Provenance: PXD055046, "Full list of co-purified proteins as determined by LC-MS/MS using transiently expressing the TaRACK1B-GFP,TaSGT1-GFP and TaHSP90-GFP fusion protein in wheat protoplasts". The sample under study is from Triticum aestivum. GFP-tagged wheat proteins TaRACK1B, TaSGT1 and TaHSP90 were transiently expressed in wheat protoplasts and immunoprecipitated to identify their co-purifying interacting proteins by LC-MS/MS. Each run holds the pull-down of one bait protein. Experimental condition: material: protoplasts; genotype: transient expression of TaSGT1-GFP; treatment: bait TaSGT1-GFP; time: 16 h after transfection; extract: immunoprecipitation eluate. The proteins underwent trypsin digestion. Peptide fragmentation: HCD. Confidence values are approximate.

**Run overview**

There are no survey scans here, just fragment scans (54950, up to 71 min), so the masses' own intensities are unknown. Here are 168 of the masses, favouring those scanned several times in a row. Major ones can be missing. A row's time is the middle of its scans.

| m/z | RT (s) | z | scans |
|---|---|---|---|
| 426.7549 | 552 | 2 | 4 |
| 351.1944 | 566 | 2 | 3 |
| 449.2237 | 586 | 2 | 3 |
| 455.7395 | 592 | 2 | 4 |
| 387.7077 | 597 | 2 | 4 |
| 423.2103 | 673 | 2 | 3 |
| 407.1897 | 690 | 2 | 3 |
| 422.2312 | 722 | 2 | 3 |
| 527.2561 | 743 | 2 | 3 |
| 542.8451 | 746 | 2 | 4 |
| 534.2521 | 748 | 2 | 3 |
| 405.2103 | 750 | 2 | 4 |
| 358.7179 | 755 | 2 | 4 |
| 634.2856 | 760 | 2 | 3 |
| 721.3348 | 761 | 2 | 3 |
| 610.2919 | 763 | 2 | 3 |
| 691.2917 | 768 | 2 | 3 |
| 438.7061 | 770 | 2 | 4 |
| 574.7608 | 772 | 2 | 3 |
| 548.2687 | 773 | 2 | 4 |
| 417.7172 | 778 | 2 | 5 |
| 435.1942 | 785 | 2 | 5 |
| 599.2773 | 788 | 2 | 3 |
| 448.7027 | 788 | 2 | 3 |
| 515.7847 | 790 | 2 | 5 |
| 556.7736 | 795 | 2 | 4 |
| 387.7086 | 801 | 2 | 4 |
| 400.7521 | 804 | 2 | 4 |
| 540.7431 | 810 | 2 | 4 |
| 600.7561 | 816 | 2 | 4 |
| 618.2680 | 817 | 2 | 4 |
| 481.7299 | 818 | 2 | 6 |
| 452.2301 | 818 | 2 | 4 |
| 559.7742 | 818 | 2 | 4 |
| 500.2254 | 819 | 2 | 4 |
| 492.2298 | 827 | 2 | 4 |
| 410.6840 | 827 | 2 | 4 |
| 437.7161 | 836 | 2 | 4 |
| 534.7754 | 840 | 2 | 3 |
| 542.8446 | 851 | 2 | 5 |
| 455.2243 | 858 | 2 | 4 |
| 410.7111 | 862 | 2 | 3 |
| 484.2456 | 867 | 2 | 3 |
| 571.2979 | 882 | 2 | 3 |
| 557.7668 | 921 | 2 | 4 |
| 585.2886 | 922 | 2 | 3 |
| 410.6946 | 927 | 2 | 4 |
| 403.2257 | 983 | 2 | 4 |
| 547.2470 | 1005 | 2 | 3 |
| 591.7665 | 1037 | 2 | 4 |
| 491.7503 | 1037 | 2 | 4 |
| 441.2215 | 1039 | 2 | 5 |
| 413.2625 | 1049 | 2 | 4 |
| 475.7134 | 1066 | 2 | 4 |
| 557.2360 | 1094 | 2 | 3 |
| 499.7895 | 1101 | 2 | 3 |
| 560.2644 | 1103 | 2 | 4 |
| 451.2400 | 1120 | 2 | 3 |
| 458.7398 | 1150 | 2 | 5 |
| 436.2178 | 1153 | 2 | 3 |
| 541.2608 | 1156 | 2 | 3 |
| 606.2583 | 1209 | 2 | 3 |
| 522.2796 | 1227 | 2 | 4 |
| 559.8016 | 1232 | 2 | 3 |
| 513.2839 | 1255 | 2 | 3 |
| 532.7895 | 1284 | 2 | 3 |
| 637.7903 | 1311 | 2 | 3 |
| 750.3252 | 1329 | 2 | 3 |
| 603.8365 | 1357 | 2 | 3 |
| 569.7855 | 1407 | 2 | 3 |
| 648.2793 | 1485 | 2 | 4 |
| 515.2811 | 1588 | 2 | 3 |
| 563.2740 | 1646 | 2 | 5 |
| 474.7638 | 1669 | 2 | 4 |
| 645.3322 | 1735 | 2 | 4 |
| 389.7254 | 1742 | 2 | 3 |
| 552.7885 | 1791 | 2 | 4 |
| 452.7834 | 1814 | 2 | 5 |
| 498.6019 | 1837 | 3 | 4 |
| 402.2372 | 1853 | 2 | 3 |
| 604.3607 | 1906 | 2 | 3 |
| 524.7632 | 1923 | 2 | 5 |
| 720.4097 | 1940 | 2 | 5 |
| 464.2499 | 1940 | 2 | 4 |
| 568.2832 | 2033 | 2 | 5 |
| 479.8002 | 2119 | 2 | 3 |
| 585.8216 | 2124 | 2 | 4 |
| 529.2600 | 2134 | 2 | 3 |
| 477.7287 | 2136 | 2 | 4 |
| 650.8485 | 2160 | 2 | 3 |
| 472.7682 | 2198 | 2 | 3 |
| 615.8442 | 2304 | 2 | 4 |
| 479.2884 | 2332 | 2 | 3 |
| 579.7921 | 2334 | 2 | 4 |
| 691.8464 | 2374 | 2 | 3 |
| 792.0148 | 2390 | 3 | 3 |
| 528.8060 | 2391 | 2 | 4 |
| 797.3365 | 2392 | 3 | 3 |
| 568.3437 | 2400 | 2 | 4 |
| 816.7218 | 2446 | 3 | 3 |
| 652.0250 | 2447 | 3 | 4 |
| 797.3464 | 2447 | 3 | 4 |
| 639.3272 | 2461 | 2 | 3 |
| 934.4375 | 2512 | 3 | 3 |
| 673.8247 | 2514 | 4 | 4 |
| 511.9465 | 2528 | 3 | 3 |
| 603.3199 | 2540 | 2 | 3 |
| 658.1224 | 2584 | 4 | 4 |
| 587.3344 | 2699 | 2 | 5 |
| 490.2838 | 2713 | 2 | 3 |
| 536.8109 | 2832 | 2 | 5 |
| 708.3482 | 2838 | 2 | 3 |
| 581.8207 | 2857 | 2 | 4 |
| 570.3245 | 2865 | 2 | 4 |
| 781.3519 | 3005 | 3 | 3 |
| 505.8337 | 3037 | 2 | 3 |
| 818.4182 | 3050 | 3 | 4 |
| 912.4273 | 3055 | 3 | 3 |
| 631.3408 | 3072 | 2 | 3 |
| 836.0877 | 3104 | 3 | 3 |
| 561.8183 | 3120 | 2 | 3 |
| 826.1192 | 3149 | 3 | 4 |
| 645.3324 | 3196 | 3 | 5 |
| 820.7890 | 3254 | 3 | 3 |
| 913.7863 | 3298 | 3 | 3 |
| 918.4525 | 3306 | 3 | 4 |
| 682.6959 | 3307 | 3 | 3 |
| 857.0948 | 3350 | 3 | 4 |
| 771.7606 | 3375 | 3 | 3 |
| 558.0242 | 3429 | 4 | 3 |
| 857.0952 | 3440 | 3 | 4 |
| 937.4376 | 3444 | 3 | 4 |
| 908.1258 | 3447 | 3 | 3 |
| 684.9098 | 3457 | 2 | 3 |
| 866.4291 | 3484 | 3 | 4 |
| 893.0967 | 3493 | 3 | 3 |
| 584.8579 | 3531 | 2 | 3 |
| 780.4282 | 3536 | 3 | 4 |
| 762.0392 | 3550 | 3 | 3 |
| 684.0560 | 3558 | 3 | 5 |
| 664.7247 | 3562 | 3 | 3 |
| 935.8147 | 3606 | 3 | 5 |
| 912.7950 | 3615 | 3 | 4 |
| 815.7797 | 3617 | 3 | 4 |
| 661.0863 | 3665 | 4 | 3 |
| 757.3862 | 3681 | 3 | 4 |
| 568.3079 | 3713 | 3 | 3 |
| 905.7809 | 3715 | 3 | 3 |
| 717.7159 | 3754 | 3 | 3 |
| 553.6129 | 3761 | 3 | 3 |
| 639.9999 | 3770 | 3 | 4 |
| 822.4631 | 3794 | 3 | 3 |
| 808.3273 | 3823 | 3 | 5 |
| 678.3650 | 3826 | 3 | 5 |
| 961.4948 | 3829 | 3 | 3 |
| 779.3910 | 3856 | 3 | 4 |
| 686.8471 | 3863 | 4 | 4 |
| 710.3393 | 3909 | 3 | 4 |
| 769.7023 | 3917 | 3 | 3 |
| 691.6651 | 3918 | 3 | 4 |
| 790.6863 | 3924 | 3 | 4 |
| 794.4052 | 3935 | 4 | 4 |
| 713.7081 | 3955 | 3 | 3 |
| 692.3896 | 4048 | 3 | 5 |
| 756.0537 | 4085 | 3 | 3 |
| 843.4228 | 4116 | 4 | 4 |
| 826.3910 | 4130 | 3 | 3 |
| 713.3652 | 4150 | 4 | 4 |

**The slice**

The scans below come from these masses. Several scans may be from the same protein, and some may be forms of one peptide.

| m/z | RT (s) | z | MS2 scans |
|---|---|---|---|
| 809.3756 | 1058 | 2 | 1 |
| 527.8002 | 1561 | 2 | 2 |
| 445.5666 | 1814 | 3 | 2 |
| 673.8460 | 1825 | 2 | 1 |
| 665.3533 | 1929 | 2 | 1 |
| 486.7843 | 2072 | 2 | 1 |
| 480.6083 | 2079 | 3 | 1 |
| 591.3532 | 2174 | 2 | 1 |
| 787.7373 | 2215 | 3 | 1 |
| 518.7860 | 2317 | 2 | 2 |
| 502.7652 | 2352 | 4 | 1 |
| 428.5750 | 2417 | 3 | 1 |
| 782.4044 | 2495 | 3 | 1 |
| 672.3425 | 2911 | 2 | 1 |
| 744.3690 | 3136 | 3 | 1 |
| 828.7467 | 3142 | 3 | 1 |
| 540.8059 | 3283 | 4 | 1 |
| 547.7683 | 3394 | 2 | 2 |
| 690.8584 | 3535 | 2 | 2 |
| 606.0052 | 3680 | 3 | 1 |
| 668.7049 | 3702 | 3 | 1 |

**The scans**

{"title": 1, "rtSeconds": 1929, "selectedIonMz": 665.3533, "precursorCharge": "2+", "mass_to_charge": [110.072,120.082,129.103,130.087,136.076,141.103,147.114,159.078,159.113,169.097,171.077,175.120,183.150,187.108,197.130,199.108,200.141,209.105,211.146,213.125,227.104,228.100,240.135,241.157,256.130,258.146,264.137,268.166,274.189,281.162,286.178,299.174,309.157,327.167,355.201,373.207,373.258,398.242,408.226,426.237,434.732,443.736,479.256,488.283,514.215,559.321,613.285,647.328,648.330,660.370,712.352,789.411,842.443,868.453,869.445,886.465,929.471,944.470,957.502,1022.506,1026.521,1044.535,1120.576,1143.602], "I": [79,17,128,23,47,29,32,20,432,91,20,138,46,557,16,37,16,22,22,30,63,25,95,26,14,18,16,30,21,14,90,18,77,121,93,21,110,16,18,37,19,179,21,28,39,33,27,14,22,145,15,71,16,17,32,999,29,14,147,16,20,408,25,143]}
Match: SVVSAPETADVVR [secure]
From: Trehalose 6-phosphate phosphatase (CFC21_094170, A0A9R1LMJ9)
Peaks accounted for:
| m/z | ion |
|---|---|
| 159.078 | int SA |
| 159.113 | a2 |
| 169.097 | b2-H2O |
| 175.120 | y1 |
| 187.108 | b2 |
| 199.108 | int PE-CO |
| 227.104 | int PE |
| 240.135 | int VSA-H2O |
| 256.130 | int SAP |
| 258.146 | int VSA |
| 268.166 | b3-H2O |
| 274.189 | y2 |
| 286.178 | b3 |
| 355.201 | b4-H2O |
| 373.207 | b4 |
| 373.258 | y3 |
| 426.237 | b5-H2O |
| 434.732 | y8-H2O++ |
| 443.736 | y8++ |
| 479.256 | y9++ |
| 488.283 | y4 |
| 514.215 | int PETAD |
| 559.321 | y5 |
| 613.285 | int PETADV |
| 660.370 | y6 |
| 789.411 | y7 |
| 868.453 | y8-H2O |
| 869.445 | y8-NH3 |
| 886.465 | y8 |
| 957.502 | y9 |
| 1026.521 | y10-H2O |
| 1044.535 | y10 |
| 1143.602 | y11 |

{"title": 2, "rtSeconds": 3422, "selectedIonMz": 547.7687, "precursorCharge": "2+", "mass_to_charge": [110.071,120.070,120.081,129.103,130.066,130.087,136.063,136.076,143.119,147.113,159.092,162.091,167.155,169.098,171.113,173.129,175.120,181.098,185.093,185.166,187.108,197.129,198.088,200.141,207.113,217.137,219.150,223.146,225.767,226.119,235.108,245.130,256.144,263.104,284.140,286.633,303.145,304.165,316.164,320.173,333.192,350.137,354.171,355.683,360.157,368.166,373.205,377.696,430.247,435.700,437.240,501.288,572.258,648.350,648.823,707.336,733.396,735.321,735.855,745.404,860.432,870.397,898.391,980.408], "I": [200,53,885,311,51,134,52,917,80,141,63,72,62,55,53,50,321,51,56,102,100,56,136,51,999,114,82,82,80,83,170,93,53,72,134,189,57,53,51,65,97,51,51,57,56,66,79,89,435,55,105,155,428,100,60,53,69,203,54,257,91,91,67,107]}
Match: SFDPFAPWK [secure]
From: NAD(P)-binding domain-containing protein (LOC123151401, A0A3B6RLA5)
Peaks accounted for:
| m/z | ion |
|---|---|
| 120.081 | immonium F |
| 129.103 | y1-H2O |
| 130.087 | y1-NH3 |
| 147.113 | y1 |
| 159.092 | immonium W |
| 207.113 | a2 |
| 235.108 | b2 |
| 316.164 | y2-NH3 |
| 333.192 | y2 |
| 350.137 | b3 |
| 360.157 | int FDP |
| 373.205 | y6++ |
| 430.247 | y3 |
| 501.288 | y4 |
| 648.350 | y5 |
| 745.404 | y6 |
| 860.432 | y7 |

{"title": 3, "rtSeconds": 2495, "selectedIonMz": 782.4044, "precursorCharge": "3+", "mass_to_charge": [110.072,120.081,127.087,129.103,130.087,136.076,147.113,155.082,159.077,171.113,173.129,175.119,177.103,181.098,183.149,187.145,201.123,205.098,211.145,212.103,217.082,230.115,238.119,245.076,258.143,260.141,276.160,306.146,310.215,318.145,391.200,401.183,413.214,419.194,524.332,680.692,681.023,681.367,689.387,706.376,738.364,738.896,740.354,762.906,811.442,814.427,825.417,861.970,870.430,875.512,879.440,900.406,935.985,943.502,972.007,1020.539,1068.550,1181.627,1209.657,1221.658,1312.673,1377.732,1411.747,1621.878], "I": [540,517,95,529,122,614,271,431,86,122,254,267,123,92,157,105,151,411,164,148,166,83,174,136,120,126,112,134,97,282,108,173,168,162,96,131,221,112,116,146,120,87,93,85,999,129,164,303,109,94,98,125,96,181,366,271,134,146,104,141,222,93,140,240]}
Match: FGTPGYTPIVMISRPVSEHEK [secure]
From: Trehalose 6-phosphate phosphatase (CFC21_094170, A0A9R1LMJ9)
Peaks accounted for:
| m/z | ion |
|---|---|
| 110.072 | immonium H |
| 120.081 | immonium F |
| 127.087 | int PG-CO |
| 129.103 | y1-H2O |
| 130.087 | y1-NH3 |
| 136.076 | immonium Y |
| 147.113 | y1 |
| 155.082 | int PG |
| 159.077 | int GT |
| 173.129 | int IS-CO |
| 177.103 | a2 |
| 183.149 | int PI-CO |
| 201.123 | int IS |
| 205.098 | b2 |
| 211.145 | int PI |
| 217.082 | int SE |
| 258.143 | y2-H2O |
| 276.160 | y2 |
| 306.146 | b3 |
| 310.215 | int PIV |
| 318.145 | int PGY |
| 413.214 | y3 |
| 419.194 | int TPGY |
| 680.692 | y18+++ |
| 681.023 | y18+++ iso1 |
| 706.376 | y12++ |
| 762.906 | y13++ |
| 811.442 | y14++ |
| 825.417 | y7 |
| 861.970 | y15++ |
| 943.502 | y16++ |
| 972.007 | y17++ |
| 1020.539 | y18++ |
| 1068.550 | y9 |
| 1181.627 | y10 |
| 1312.673 | y11 |
| 1411.747 | y12 |
| 1621.878 | y14 |

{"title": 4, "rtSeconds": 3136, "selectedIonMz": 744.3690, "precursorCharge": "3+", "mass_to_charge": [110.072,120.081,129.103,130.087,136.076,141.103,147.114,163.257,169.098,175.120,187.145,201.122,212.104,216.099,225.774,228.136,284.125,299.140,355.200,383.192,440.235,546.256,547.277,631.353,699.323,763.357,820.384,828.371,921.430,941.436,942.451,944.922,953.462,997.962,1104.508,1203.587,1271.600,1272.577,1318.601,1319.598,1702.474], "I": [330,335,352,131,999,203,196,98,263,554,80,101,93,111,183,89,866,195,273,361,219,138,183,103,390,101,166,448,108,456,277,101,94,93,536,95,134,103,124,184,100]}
Match: no reliable match

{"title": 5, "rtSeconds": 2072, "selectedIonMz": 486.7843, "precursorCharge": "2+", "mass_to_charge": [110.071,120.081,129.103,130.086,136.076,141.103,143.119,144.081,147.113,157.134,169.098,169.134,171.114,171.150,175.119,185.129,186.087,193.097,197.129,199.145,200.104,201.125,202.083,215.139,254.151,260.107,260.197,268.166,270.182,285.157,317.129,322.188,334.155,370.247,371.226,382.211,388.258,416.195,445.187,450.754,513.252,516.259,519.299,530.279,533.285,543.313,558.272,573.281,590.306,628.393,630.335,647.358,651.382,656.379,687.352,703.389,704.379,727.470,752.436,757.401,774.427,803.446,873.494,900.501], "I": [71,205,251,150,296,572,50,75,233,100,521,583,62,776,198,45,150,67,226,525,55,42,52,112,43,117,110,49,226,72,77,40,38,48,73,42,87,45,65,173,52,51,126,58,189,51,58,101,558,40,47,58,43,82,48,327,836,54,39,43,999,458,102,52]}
Match: VVALGPNFR [secure]
From: Trehalose 6-phosphate phosphatase (CFC21_094170, A0A9R1LMJ9)
Peaks accounted for:
| m/z | ion |
|---|---|
| 120.081 | immonium F |
| 171.150 | a2 |
| 175.119 | y1 |
| 199.145 | b2 |
| 268.166 | int LGP |
| 270.182 | b3 |
| 322.188 | y2 |
| 382.211 | int LGPN |
| 416.195 | int GPNF |
| 516.259 | y4-NH3 |
| 533.285 | y4 |
| 573.281 | y5-NH3 |
| 590.306 | y5 |
| 651.382 | b7 |
| 703.389 | y6 |
| 757.401 | y7-NH3 |
| 774.427 | y7 |
| 873.494 | y8 |

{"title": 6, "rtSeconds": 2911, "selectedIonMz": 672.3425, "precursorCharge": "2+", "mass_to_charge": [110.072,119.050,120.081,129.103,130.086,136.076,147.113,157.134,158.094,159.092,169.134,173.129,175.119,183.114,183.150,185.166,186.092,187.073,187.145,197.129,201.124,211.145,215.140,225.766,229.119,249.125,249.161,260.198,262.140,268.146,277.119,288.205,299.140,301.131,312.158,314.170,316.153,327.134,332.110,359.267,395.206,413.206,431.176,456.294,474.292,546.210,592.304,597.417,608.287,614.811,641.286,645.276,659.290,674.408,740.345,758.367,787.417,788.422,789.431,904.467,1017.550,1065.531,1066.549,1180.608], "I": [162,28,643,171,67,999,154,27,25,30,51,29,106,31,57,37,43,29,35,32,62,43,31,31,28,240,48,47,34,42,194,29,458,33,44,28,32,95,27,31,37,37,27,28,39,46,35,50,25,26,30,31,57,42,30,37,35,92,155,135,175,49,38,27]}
Match: YYLDDTVDVIK [secure]
From: Trehalose 6-phosphate phosphatase (CFC21_094170, A0A9R1LMJ9)
Peaks accounted for:
| m/z | ion |
|---|---|
| 129.103 | y1-H2O |
| 130.086 | y1-NH3 |
| 136.076 | immonium Y |
| 147.113 | y1 |
| 173.129 | int TV-CO |
| 183.114 | int TV-H2O |
| 201.124 | int TV |
| 229.119 | int LD |
| 260.198 | y2 |
| 299.140 | a2 |
| 314.170 | int VDV |
| 316.153 | int DTV |
| 327.134 | b2 |
| 332.110 | int DDT |
| 359.267 | y3 |
| 431.176 | int DDTV |
| 474.292 | y4 |
| 674.408 | y6 |
| 789.431 | y7 |
| 904.467 | y8 |
| 1017.550 | y9 |
| 1180.608 | y10 |

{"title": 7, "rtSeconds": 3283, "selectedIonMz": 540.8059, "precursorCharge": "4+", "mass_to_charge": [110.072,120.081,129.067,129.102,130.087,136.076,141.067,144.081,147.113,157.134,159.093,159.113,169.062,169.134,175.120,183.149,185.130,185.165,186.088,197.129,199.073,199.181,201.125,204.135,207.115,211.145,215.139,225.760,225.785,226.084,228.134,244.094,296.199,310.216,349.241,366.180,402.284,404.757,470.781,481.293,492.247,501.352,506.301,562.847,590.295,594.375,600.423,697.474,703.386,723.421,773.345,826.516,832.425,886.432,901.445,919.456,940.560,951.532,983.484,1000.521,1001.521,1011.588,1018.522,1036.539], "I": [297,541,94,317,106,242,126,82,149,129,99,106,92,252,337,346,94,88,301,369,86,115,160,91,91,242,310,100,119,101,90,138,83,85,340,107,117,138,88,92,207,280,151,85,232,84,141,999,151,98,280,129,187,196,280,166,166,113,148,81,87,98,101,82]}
Match: ELLDHLESVLANEPVVVKR [secure]
From: Trehalose 6-phosphate phosphatase (CFC21_094170, A0A9R1LMJ9)
Peaks accounted for:
| m/z | ion |
|---|---|
| 110.072 | immonium H |
| 157.134 | int LA-CO |
| 169.134 | int PV-CO |
| 175.120 | y1 |
| 185.130 | int LA |
| 186.088 | int AN |
| 197.129 | int PV |
| 215.139 | a2 |
| 226.084 | int NE-H2O |
| 244.094 | int NE |
| 296.199 | int PVV |
| 349.241 | y6++ |
| 366.180 | int LDH |
| 402.284 | y3 |
| 404.757 | y7-H2O++ |
| 470.781 | y8++ |
| 501.352 | y4 |
| 506.301 | y9++ |
| 562.847 | y10++ |
| 590.295 | b5-H2O |
| 600.423 | y5 |
| 697.474 | y6 |
| 703.386 | b6-H2O |
| 826.516 | y7 |
| 832.425 | b7-H2O |
| 919.456 | b8-H2O |
| 940.560 | y8 |
| 1018.522 | b9-H2O |
| 1036.539 | b9 |

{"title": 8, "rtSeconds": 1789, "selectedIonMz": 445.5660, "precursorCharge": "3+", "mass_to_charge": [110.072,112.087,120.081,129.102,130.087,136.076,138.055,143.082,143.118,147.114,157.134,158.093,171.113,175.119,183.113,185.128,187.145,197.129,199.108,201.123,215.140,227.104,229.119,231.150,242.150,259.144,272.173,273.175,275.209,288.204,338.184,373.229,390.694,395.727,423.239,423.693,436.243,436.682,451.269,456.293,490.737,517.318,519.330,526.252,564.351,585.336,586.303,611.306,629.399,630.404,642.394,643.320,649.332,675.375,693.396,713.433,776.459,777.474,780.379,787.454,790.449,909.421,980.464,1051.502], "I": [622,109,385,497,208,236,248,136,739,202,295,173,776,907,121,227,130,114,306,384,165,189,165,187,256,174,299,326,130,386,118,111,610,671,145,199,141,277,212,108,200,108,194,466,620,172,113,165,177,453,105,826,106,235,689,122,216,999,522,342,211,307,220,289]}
Match: LGIAAEHGYFTR [secure]
From: Trehalose 6-phosphate phosphatase (CFC21_094170, A0A9R1LMJ9)
Peaks accounted for:
| m/z | ion |
|---|---|
| 110.072 | immonium H |
| 112.087 | immonium R-NH3 |
| 120.081 | immonium F |
| 136.076 | immonium Y |
| 143.082 | int AA |
| 143.118 | a2 |
| 157.134 | int IA-CO |
| 158.093 | y1-NH3 |
| 171.113 | b2 |
| 175.119 | y1 |
| 185.128 | int IA |
| 242.150 | int GIA |
| 259.144 | y2-NH3 |
| 390.694 | y6++ |
| 423.239 | y3 |
| 490.737 | y8++ |
| 526.252 | y9++ |
| 586.303 | y4 |
| 611.306 | y11++ |
| 643.320 | y5 |
| 780.379 | y6 |
| 909.421 | y7 |
| 980.464 | y8 |
| 1051.502 | y9 |

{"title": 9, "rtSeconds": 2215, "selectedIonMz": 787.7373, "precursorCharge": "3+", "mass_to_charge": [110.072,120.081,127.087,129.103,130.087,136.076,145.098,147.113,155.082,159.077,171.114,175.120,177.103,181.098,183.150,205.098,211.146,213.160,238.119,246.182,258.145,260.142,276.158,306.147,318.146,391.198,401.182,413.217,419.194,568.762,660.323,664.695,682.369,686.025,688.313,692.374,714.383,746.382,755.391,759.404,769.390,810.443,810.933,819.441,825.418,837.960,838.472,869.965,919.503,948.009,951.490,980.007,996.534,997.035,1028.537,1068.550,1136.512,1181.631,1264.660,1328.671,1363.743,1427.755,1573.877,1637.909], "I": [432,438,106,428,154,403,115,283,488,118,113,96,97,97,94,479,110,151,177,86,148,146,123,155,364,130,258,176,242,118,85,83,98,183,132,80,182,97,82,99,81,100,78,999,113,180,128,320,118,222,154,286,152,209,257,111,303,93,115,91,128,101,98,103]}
Against scan 3, this peptide measures about 16.00 Da heavier. Shared peaks include that scan's b2, b3, y1, y2, y3, y7, y9 and y10. Shifted by that mass, divided by the ion's charge: that scan's y11 to 1328.671, y12 to 1427.755, y12++ to 714.383, y14++ to 819.441, y15++ to 869.965.
Match: FGTPGYTPIVM[Oxidation]ISRPVSEHEK [secure]
From: Trehalose 6-phosphate phosphatase (CFC21_094170, A0A9R1LMJ9)
Peaks accounted for:
| m/z | ion |
|---|---|
| 110.072 | immonium H |
| 120.081 | immonium F |
| 127.087 | int PG-CO |
| 129.103 | y1-H2O |
| 130.087 | y1-NH3 |
| 136.076 | immonium Y |
| 147.113 | y1 |
| 155.082 | int PG |
| 159.077 | int GT |
| 177.103 | a2 |
| 183.150 | int PI-CO |
| 205.098 | b2 |
| 211.146 | int PI |
| 213.160 | int IV |
| 258.145 | y2-H2O |
| 276.158 | y2 |
| 306.147 | b3 |
| 318.146 | int PGY |
| 413.217 | y3 |
| 419.194 | int TPGY |
| 686.025 | y18+++ |
| 714.383 | y12++ |
| 810.443 | y14-H2O++ |
| 810.933 | y14-NH3++ |
| 819.441 | y14++ |
| 825.418 | y7 |
| 869.965 | y15++ |
| 919.503 | y16-CH4SO++ |
| 948.009 | y17-CH4SO++ |
| 951.490 | y16++ |
| 980.007 | y17++ |
| 996.534 | y18-CH4SO++ |
| 997.035 | y18-CH4SO++ iso1 |
| 1028.537 | y18++ |
| 1068.550 | y9 |
| 1181.631 | y10 |
| 1328.671 | y11 |
| 1363.743 | y12-CH4SO |
| 1427.755 | y12 |
| 1573.877 | y14-CH4SO |

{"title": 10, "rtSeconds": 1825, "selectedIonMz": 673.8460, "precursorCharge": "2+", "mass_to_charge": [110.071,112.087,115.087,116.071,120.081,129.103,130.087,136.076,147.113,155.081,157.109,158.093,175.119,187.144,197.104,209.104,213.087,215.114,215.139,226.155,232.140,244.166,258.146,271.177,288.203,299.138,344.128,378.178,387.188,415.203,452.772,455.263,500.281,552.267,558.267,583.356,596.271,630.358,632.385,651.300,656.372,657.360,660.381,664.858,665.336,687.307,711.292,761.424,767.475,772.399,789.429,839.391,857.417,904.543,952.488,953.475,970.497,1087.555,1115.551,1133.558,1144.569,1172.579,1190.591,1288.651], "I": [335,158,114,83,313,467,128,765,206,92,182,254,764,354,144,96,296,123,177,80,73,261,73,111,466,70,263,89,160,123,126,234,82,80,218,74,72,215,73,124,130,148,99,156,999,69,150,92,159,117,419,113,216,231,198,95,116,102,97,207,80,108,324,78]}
Match: RGYIGIEYYGR [favoured]; else RGYIGLEYYGR [outside chance]
Leucine and isoleucine cannot be told apart here.
From: Trehalose 6-phosphate phosphatase (CFC21_094170, A0A9R1LMJ9)
Fragments explained for the first candidate:
| m/z | ion |
|---|---|
| 112.087 | immonium R-NH3 |
| 136.076 | immonium Y |
| 157.109 | y1-H2O |
| 158.093 | y1-NH3 |
| 175.119 | y1 |
| 197.104 | b2-NH3 |
| 215.114 | y2-NH3 |
| 232.140 | y2 |
| 378.178 | y3-NH3 |
| 558.267 | y4 |
| 632.385 | a6 |
| 660.381 | b6 |
| 665.336 | prec-NH3++ |
| 687.307 | y5 |
| 772.399 | b7-NH3 |
| 789.429 | b7 |
| 839.391 | y7-H2O |
| 857.417 | y7 |
| 952.488 | b8 |
| 953.475 | y8-NH3 |
| 970.497 | y8 |
| 1087.555 | a9 |
| 1115.551 | b9 |
| 1133.558 | y9 |
| 1172.579 | b10 |
| 1190.591 | y10 |

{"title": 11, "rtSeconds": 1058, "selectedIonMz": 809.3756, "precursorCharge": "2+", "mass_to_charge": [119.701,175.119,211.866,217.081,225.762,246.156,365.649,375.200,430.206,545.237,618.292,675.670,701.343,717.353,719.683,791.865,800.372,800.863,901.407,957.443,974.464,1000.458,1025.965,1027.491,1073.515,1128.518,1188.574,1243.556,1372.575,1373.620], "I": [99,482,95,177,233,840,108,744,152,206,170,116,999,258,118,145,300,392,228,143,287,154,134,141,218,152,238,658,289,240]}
Match: SEGRDVQEVQDEAR [secure]
From: Trehalose 6-phosphate phosphatase (CFC21_094170, A0A9R1LMJ9)
Peaks accounted for:
| m/z | ion |
|---|---|
| 175.119 | y1 |
| 217.081 | b2 |
| 246.156 | y2 |
| 375.200 | y3 |
| 430.206 | b4 |
| 545.237 | b5 |
| 618.292 | y5 |
| 701.343 | y12++ |
| 717.353 | y6 |
| 800.372 | prec-H2O++ |
| 800.863 | prec-NH3++ |
| 901.407 | b8 |
| 957.443 | y8-NH3 |
| 974.464 | y8 |
| 1000.458 | b9 |
| 1073.515 | y9 |
| 1128.518 | b10 |
| 1243.556 | b11 |
| 1372.575 | b12 |

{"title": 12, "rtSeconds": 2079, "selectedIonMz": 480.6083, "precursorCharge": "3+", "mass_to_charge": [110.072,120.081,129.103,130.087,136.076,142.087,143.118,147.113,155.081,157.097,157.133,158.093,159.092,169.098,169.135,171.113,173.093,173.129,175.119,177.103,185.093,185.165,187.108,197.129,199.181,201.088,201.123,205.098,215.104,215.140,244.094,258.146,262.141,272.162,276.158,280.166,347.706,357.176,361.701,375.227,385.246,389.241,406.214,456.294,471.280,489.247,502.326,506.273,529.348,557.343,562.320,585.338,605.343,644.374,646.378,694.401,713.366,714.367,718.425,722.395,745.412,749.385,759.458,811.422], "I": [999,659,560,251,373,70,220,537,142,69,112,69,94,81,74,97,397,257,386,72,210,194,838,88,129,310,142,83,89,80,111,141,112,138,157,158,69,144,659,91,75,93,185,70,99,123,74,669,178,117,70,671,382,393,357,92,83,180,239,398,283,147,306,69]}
Match: RLSVEHIVPSFR [secure]
From: Trehalose 6-phosphate phosphatase (CFC21_094170, A0A9R1LMJ9)
Peaks accounted for:
| m/z | ion |
|---|---|
| 110.072 | immonium H |
| 120.081 | immonium F |
| 158.093 | y1-NH3 |
| 175.119 | y1 |
| 361.701 | b6++ |
| 456.294 | b4 |
| 489.247 | y4-NH3 |
| 506.273 | y4 |
| 557.343 | a5 |
| 585.338 | b5 |
| 605.343 | y5 |
| 694.401 | a6 |
| 718.425 | y6 |
| 722.395 | b6 |

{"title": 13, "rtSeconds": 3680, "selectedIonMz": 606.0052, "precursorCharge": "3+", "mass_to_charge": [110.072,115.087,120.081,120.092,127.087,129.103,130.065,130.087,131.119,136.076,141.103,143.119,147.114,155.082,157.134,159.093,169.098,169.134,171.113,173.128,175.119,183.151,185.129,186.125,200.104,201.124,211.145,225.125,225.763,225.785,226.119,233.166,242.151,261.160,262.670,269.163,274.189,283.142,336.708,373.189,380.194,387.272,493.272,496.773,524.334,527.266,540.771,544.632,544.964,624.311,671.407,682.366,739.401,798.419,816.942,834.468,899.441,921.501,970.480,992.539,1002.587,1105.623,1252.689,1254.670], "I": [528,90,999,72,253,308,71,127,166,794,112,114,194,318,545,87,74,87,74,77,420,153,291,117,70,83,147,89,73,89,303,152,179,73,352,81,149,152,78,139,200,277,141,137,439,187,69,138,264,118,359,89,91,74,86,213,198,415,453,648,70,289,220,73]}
Match: LAPGPQFLASYFHLVR [probable]
From: Glycosyltransferase (LOC123141230, A0A3B5Z2G4)
Peaks accounted for:
| m/z | ion |
|---|---|
| 110.072 | immonium H |
| 120.081 | immonium F |
| 127.087 | int PG-CO |
| 136.076 | immonium Y |
| 141.103 | int AP-CO |
| 155.082 | int PG |
| 157.134 | a2 |
| 169.098 | int AP |
| 175.119 | y1 |
| 185.129 | b2 |
| 226.119 | int PQ |
| 233.166 | int FL-CO |
| 261.160 | int FL |
| 262.670 | y4++ |
| 274.189 | y2 |
| 283.142 | int GPQ |
| 373.189 | int PQF |
| 380.194 | int PGPQ |
| 387.272 | y3 |
| 496.773 | y8++ |
| 524.334 | y4 |
| 527.266 | int PGPQF |
| 544.632 | y14+++ |
| 544.964 | y14+++ iso1 |
| 671.407 | y5 |
| 682.366 | y11-NH3++ |
| 739.401 | y12++ |
| 834.468 | y6 |
| 921.501 | y7 |
| 992.539 | y8 |
| 1105.623 | y9 |
| 1252.689 | y10 |

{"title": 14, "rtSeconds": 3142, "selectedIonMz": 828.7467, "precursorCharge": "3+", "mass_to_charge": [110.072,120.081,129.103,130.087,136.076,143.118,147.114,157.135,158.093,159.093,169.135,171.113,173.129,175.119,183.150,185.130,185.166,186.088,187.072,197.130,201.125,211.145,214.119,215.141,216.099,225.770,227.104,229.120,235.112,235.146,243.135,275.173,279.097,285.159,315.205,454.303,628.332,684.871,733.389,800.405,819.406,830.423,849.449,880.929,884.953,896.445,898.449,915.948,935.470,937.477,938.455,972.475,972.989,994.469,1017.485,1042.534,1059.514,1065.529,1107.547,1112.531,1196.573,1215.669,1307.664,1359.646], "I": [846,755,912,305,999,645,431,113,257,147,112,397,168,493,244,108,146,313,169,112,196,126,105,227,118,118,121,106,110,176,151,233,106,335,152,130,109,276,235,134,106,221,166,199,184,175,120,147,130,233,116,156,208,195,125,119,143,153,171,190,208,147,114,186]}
Match: unassigned

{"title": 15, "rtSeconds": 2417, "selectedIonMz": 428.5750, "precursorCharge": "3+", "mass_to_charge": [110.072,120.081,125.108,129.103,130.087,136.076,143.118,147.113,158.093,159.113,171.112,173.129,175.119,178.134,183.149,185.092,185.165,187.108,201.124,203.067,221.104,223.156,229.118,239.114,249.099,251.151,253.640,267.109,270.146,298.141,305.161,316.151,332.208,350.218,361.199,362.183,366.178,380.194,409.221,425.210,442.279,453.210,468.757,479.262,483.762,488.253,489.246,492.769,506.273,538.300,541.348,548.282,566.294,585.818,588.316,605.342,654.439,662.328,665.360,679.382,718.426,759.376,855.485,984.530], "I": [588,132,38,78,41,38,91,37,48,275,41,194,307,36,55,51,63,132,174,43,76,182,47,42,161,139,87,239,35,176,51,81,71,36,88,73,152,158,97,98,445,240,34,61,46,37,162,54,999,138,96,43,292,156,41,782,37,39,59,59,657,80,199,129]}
Against scan 12, this peptide measures about 156.10 Da lighter. The peaks in common include that scan's y1, y4, y5 and y6. Moved by the same mass: scan 12's b6 to 566.294 (b5 here).
Match: LSVEHIVPSFR [secure]
From: Trehalose 6-phosphate phosphatase (CFC21_094170, A0A9R1LMJ9)
Peaks accounted for:
| m/z | ion |
|---|---|
| 110.072 | immonium H |
| 120.081 | immonium F |
| 158.093 | y1-NH3 |
| 159.113 | int SV-CO |
| 173.129 | a2 |
| 175.119 | y1 |
| 185.092 | int PS |
| 187.108 | int SV |
| 201.124 | b2 |
| 223.156 | int HI-CO |
| 229.118 | int VE |
| 239.114 | int EH-CO |
| 249.099 | int EH-H2O |
| 251.151 | int HI |
| 253.640 | y4++ |
| 267.109 | int EH |
| 298.141 | int SVE-H2O |
| 305.161 | y2-NH3 |
| 316.151 | int SVE |
| 350.218 | int HIV |
| 362.183 | int EHI-H2O |
| 366.178 | int VEH |
| 380.194 | int EHI |
| 409.221 | y3 |
| 453.210 | int SVEH |
| 479.262 | int VEHI |
| 483.762 | y8-H2O++ |
| 489.246 | y4-NH3 |
| 492.769 | y8++ |
| 506.273 | y4 |
| 538.300 | a5 |
| 548.282 | b5-H2O |
| 566.294 | b5 |
| 585.818 | y10++ |
| 588.316 | y5-NH3 |
| 605.342 | y5 |
| 679.382 | b6 |
| 718.426 | y6 |
| 855.485 | y7 |
| 984.530 | y8 |

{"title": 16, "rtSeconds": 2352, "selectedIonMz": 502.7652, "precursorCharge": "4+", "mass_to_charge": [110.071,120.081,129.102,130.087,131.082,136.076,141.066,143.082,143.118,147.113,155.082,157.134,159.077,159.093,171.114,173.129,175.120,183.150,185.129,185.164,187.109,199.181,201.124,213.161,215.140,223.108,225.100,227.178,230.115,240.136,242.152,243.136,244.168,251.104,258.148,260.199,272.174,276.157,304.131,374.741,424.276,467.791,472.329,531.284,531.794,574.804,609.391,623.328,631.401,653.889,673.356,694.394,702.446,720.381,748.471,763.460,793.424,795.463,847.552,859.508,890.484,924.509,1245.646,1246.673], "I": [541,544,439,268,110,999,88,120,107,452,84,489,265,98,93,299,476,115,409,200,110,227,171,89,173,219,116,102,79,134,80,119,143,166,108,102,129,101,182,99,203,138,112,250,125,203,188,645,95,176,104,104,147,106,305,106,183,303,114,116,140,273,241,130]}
Match: LAASYSAVPSHEWHALLR [secure]
From: Uncharacterized protein (CAMPLR22A2D_LOCUS2042, A0A7H4LFP5)
Peaks accounted for:
| m/z | ion |
|---|---|
| 110.071 | immonium H |
| 136.076 | immonium Y |
| 157.134 | a2 |
| 159.093 | immonium W |
| 175.120 | y1 |
| 185.129 | b2 |
| 230.115 | int AAS |
| 240.136 | int SAV-H2O |
| 258.148 | int SAV |
| 472.329 | y4 |
| 531.284 | y8++ |
| 574.804 | y9++ |
| 609.391 | y5 |
| 623.328 | y10++ |
| 795.463 | y6 |
| 924.509 | y7 |
| 1245.646 | y10 |

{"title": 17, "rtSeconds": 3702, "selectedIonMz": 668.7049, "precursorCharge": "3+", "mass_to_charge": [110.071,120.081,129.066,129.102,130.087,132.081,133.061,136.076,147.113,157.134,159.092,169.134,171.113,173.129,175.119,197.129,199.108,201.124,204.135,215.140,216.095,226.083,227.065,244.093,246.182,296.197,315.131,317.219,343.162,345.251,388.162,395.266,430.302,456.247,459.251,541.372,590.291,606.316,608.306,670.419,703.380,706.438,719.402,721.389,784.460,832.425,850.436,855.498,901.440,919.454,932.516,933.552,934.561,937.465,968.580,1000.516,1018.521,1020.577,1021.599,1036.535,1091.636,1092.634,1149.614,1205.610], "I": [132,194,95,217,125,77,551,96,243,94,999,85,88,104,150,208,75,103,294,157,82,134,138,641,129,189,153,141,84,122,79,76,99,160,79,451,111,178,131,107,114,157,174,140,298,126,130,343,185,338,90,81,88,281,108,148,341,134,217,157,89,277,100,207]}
Relative to scan 7, the neutral mass is about 156.10 Da lighter. The peaks in common include that scan's b9. Shifted by that mass: that scan's y3 to 246.182 (y2 here), y4 to 345.251 (y3 here), y6 to 541.372 (y5 here), y7 to 670.419 (y6 here), y8 to 784.460 (y7 here).
Match: ELLDHLESVLANEPVVVK [secure]
From: Trehalose 6-phosphate phosphatase (CFC21_094170, A0A9R1LMJ9)
Peaks accounted for:
| m/z | ion |
|---|---|
| 110.071 | immonium H |
| 129.102 | y1-H2O |
| 130.087 | y1-NH3 |
| 147.113 | y1 |
| 173.129 | y3++ |
| 215.140 | a2 |
| 246.182 | y2 |
| 296.197 | int PVV |
| 315.131 | int ANE |
| 345.251 | y3 |
| 395.266 | int PVVV |
| 541.372 | y5 |
| 590.291 | b5-H2O |
| 608.306 | b5 |
| 670.419 | y6 |
| 703.380 | b6-H2O |
| 721.389 | b6 |
| 784.460 | y7 |
| 832.425 | b7-H2O |
| 850.436 | b7 |
| 855.498 | y8 |
| 919.454 | b8-H2O |
| 937.465 | b8 |
| 968.580 | y9 |
| 1018.521 | b9-H2O |
| 1036.535 | b9 |
| 1149.614 | b10 |

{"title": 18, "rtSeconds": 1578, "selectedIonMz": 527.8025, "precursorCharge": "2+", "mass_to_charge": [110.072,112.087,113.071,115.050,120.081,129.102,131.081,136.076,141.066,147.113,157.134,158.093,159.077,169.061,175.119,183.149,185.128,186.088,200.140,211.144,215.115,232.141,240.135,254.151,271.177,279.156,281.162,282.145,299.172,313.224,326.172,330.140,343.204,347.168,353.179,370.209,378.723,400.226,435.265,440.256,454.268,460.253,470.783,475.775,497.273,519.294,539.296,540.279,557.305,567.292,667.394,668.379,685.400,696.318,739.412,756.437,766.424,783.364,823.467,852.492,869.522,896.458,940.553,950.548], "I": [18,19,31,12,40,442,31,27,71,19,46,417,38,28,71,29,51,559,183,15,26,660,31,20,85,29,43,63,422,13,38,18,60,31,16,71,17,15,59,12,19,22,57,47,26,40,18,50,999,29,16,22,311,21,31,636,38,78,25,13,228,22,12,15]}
Match: NALAKPIDGR [secure]
Peaks accounted for:
| m/z | ion |
|---|---|
| 112.087 | immonium R-NH3 |
| 157.134 | int AL-CO |
| 158.093 | a2 |
| 169.061 | b2-NH3 |
| 175.119 | y1 |
| 183.149 | int PI-CO |
| 185.128 | int AL |
| 186.088 | b2 |
| 200.140 | int AK |
| 211.144 | int PI |
| 215.115 | y2-NH3 |
| 232.141 | y2 |
| 271.177 | a3 |
| 279.156 | y5++ |
| 281.162 | b3-H2O |
| 282.145 | b3-NH3 |
| 299.172 | b3 |
| 313.224 | int LAK |
| 326.172 | int PID |
| 330.140 | y3-NH3 |
| 343.204 | y6++ |
| 347.168 | y3 |
| 353.179 | b4-NH3 |
| 370.209 | b4 |
| 378.723 | y7++ |
| 435.265 | y8++ |
| 454.268 | int KPID |
| 460.253 | y4 |
| 470.783 | y9++ |
| 519.294 | prec-NH3++ |
| 539.296 | y5-H2O |
| 540.279 | y5-NH3 |
| 557.305 | y5 |
| 667.394 | y6-H2O |
| 668.379 | y6-NH3 |
| 685.400 | y6 |
| 739.412 | y7-NH3 |
| 756.437 | y7 |
| 823.467 | b8 |
| 852.492 | y8-NH3 |
| 869.522 | y8 |
| 940.553 | y9 |

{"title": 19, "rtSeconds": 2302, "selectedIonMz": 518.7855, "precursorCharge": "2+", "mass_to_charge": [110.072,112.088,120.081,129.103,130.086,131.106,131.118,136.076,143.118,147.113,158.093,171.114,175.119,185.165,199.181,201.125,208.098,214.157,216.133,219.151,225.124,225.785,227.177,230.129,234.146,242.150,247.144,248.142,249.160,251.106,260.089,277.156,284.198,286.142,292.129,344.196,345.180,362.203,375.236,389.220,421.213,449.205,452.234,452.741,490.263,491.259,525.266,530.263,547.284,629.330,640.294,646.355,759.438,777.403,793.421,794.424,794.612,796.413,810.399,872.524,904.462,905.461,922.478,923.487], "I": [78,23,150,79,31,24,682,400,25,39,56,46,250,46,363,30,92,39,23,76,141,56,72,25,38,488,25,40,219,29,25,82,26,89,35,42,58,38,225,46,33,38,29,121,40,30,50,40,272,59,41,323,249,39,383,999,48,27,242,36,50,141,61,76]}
Match: LLGLDYQSK [secure]
From: Trehalose 6-phosphate phosphatase (CFC21_094170, A0A9R1LMJ9)
Peaks accounted for:
| m/z | ion |
|---|---|
| 129.103 | y1-H2O |
| 130.086 | y1-NH3 |
| 136.076 | immonium Y |
| 147.113 | y1 |
| 199.181 | a2 |
| 216.133 | y2-H2O |
| 227.177 | b2 |
| 234.146 | y2 |
| 284.198 | b3 |
| 286.142 | int GLD |
| 344.196 | y3-H2O |
| 345.180 | y3-NH3 |
| 362.203 | y3 |
| 449.205 | int GLDY |
| 525.266 | y4 |
| 640.294 | y5 |
| 810.399 | y7 |
| 905.461 | y8-H2O |
| 923.487 | y8 |
Further peaks fit a co-eluting peptide: LQFVGDSLR/2 at m/z 517.78, with y1 175.119, b2 242.150, y3 375.236, b3 389.220, y4 490.263, y5 547.284, y6 646.355, y7 793.421

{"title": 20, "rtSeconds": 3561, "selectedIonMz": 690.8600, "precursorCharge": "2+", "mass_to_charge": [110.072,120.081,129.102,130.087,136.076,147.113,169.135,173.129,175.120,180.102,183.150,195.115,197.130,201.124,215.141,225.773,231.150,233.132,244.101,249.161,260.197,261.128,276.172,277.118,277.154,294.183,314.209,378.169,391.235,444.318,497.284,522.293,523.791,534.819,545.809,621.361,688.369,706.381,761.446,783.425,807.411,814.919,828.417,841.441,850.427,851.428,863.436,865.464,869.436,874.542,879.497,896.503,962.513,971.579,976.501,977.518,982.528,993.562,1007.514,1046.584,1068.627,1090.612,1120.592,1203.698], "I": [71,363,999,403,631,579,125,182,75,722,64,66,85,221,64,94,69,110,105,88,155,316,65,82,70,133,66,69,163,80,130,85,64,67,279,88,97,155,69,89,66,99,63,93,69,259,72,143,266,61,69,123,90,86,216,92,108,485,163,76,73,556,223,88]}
Match: LM[Oxidation]LGVDDVDLFK [secure]
From: Trehalose 6-phosphate phosphatase (CFC21_094170, A0A9R1LMJ9)
Peaks accounted for:
| m/z | ion |
|---|---|
| 120.081 | immonium F |
| 129.102 | y1-H2O |
| 130.087 | y1-NH3 |
| 147.113 | y1 |
| 197.130 | b2-CH4SO |
| 233.132 | a2 |
| 261.128 | b2 |
| 276.172 | y2-H2O |
| 277.154 | y2-NH3 |
| 294.183 | y2 |
| 522.293 | y4 |
| 621.361 | y5 |
| 851.428 | y7 |
| 1007.514 | y9 |
| 1120.592 | y10 |

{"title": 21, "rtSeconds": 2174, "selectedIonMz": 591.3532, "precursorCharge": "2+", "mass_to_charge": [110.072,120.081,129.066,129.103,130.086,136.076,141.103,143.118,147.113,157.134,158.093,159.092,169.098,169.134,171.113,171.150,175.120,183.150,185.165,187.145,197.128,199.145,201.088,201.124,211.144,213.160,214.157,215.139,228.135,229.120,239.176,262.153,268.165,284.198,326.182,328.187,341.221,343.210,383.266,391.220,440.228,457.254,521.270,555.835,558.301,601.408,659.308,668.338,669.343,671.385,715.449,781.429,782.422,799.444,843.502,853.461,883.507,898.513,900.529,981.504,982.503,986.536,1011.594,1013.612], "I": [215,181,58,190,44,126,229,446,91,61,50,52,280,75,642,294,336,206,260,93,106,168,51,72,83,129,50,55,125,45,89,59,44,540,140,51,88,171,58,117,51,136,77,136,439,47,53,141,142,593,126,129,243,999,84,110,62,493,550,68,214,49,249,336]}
Match: AVLVQITNPAR [secure]
From: Trehalose 6-phosphate phosphatase (CFC21_094170, A0A9R1LMJ9)
Peaks accounted for:
| m/z | ion |
|---|---|
| 141.103 | int PA-CO |
| 143.118 | a2 |
| 158.093 | y1-NH3 |
| 169.098 | int PA |
| 171.113 | b2 |
| 175.120 | y1 |
| 185.165 | int VL-CO |
| 187.145 | int IT-CO |
| 197.128 | int IT-H2O |
| 213.160 | int VL |
| 215.139 | int IT |
| 228.135 | int VQ |
| 284.198 | b3 |
| 326.182 | y3-NH3 |
| 341.221 | int LVQ |
| 343.210 | y3 |
| 383.266 | b4 |
| 391.220 | y7-H2O++ |
| 440.228 | y4-NH3 |
| 457.254 | y4 |
| 555.835 | y10++ |
| 558.301 | y5 |
| 671.385 | y6 |
| 781.429 | y7-H2O |
| 782.422 | y7-NH3 |
| 799.444 | y7 |
| 898.513 | y8 |
| 1011.594 | y9 |

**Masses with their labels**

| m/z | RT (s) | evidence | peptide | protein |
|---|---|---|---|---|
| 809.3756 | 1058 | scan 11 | SEGRDVQEVQDEAR | Trehalose 6-phosphate phosphatase (A0A9R1LMJ9) |
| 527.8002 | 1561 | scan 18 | NALAKPIDGR | - |
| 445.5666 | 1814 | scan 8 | LGIAAEHGYFTR | Trehalose 6-phosphate phosphatase (A0A9R1LMJ9) |
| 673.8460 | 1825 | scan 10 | RGYIGIEYYGR (I or L uncertain) | Trehalose 6-phosphate phosphatase (A0A9R1LMJ9) |
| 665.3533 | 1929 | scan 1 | SVVSAPETADVVR | Trehalose 6-phosphate phosphatase (A0A9R1LMJ9) |
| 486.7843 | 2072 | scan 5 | VVALGPNFR | Trehalose 6-phosphate phosphatase (A0A9R1LMJ9) |
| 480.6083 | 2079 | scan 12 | RLSVEHIVPSFR | Trehalose 6-phosphate phosphatase (A0A9R1LMJ9) |
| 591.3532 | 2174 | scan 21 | AVLVQITNPAR | Trehalose 6-phosphate phosphatase (A0A9R1LMJ9) |
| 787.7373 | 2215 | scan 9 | FGTPGYTPIVM[Oxidation]ISRPVSEHEK | Trehalose 6-phosphate phosphatase (A0A9R1LMJ9) |
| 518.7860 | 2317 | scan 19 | LLGLDYQSK | Trehalose 6-phosphate phosphatase (A0A9R1LMJ9) |
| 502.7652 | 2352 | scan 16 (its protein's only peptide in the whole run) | LAASYSAVPSHEWHALLR | Uncharacterized protein (A0A7H4LFP5) (rests on one peptide) |
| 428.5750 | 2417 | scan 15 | LSVEHIVPSFR | Trehalose 6-phosphate phosphatase (A0A9R1LMJ9) |
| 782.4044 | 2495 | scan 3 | FGTPGYTPIVMISRPVSEHEK | Trehalose 6-phosphate phosphatase (A0A9R1LMJ9) |
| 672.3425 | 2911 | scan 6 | YYLDDTVDVIK | Trehalose 6-phosphate phosphatase (A0A9R1LMJ9) |
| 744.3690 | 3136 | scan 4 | unknown | - |
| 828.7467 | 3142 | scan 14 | unknown | - |
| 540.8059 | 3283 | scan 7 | ELLDHLESVLANEPVVVKR | Trehalose 6-phosphate phosphatase (A0A9R1LMJ9) |
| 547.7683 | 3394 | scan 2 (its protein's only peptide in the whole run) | SFDPFAPWK | NAD(P)-binding domain-containing protein (A0A3B6RLA5) (rests on one peptide) |
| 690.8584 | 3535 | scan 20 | LM[Oxidation]LGVDDVDLFK | Trehalose 6-phosphate phosphatase (A0A9R1LMJ9) |
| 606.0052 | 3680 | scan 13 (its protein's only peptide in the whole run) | LAPGPQFLASYFHLVR | Glycosyltransferase (A0A3B5Z2G4) (rests on one peptide) |
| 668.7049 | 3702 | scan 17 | ELLDHLESVLANEPVVVK | Trehalose 6-phosphate phosphatase (A0A9R1LMJ9) |

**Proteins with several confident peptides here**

- Scans 1, 3, 5, 6, 7, 8, 9, 10, 11, 12, 15, 17, 19, 20 and 21: 14 peptides of Trehalose 6-phosphate phosphatase (CFC21_094170, A0A9R1LMJ9). These scans cover residues 267-286, 304-316, 327-338, 361-385, 395-415, 551-571, 636-647, 710-728 and 809-819 of its 848 residues.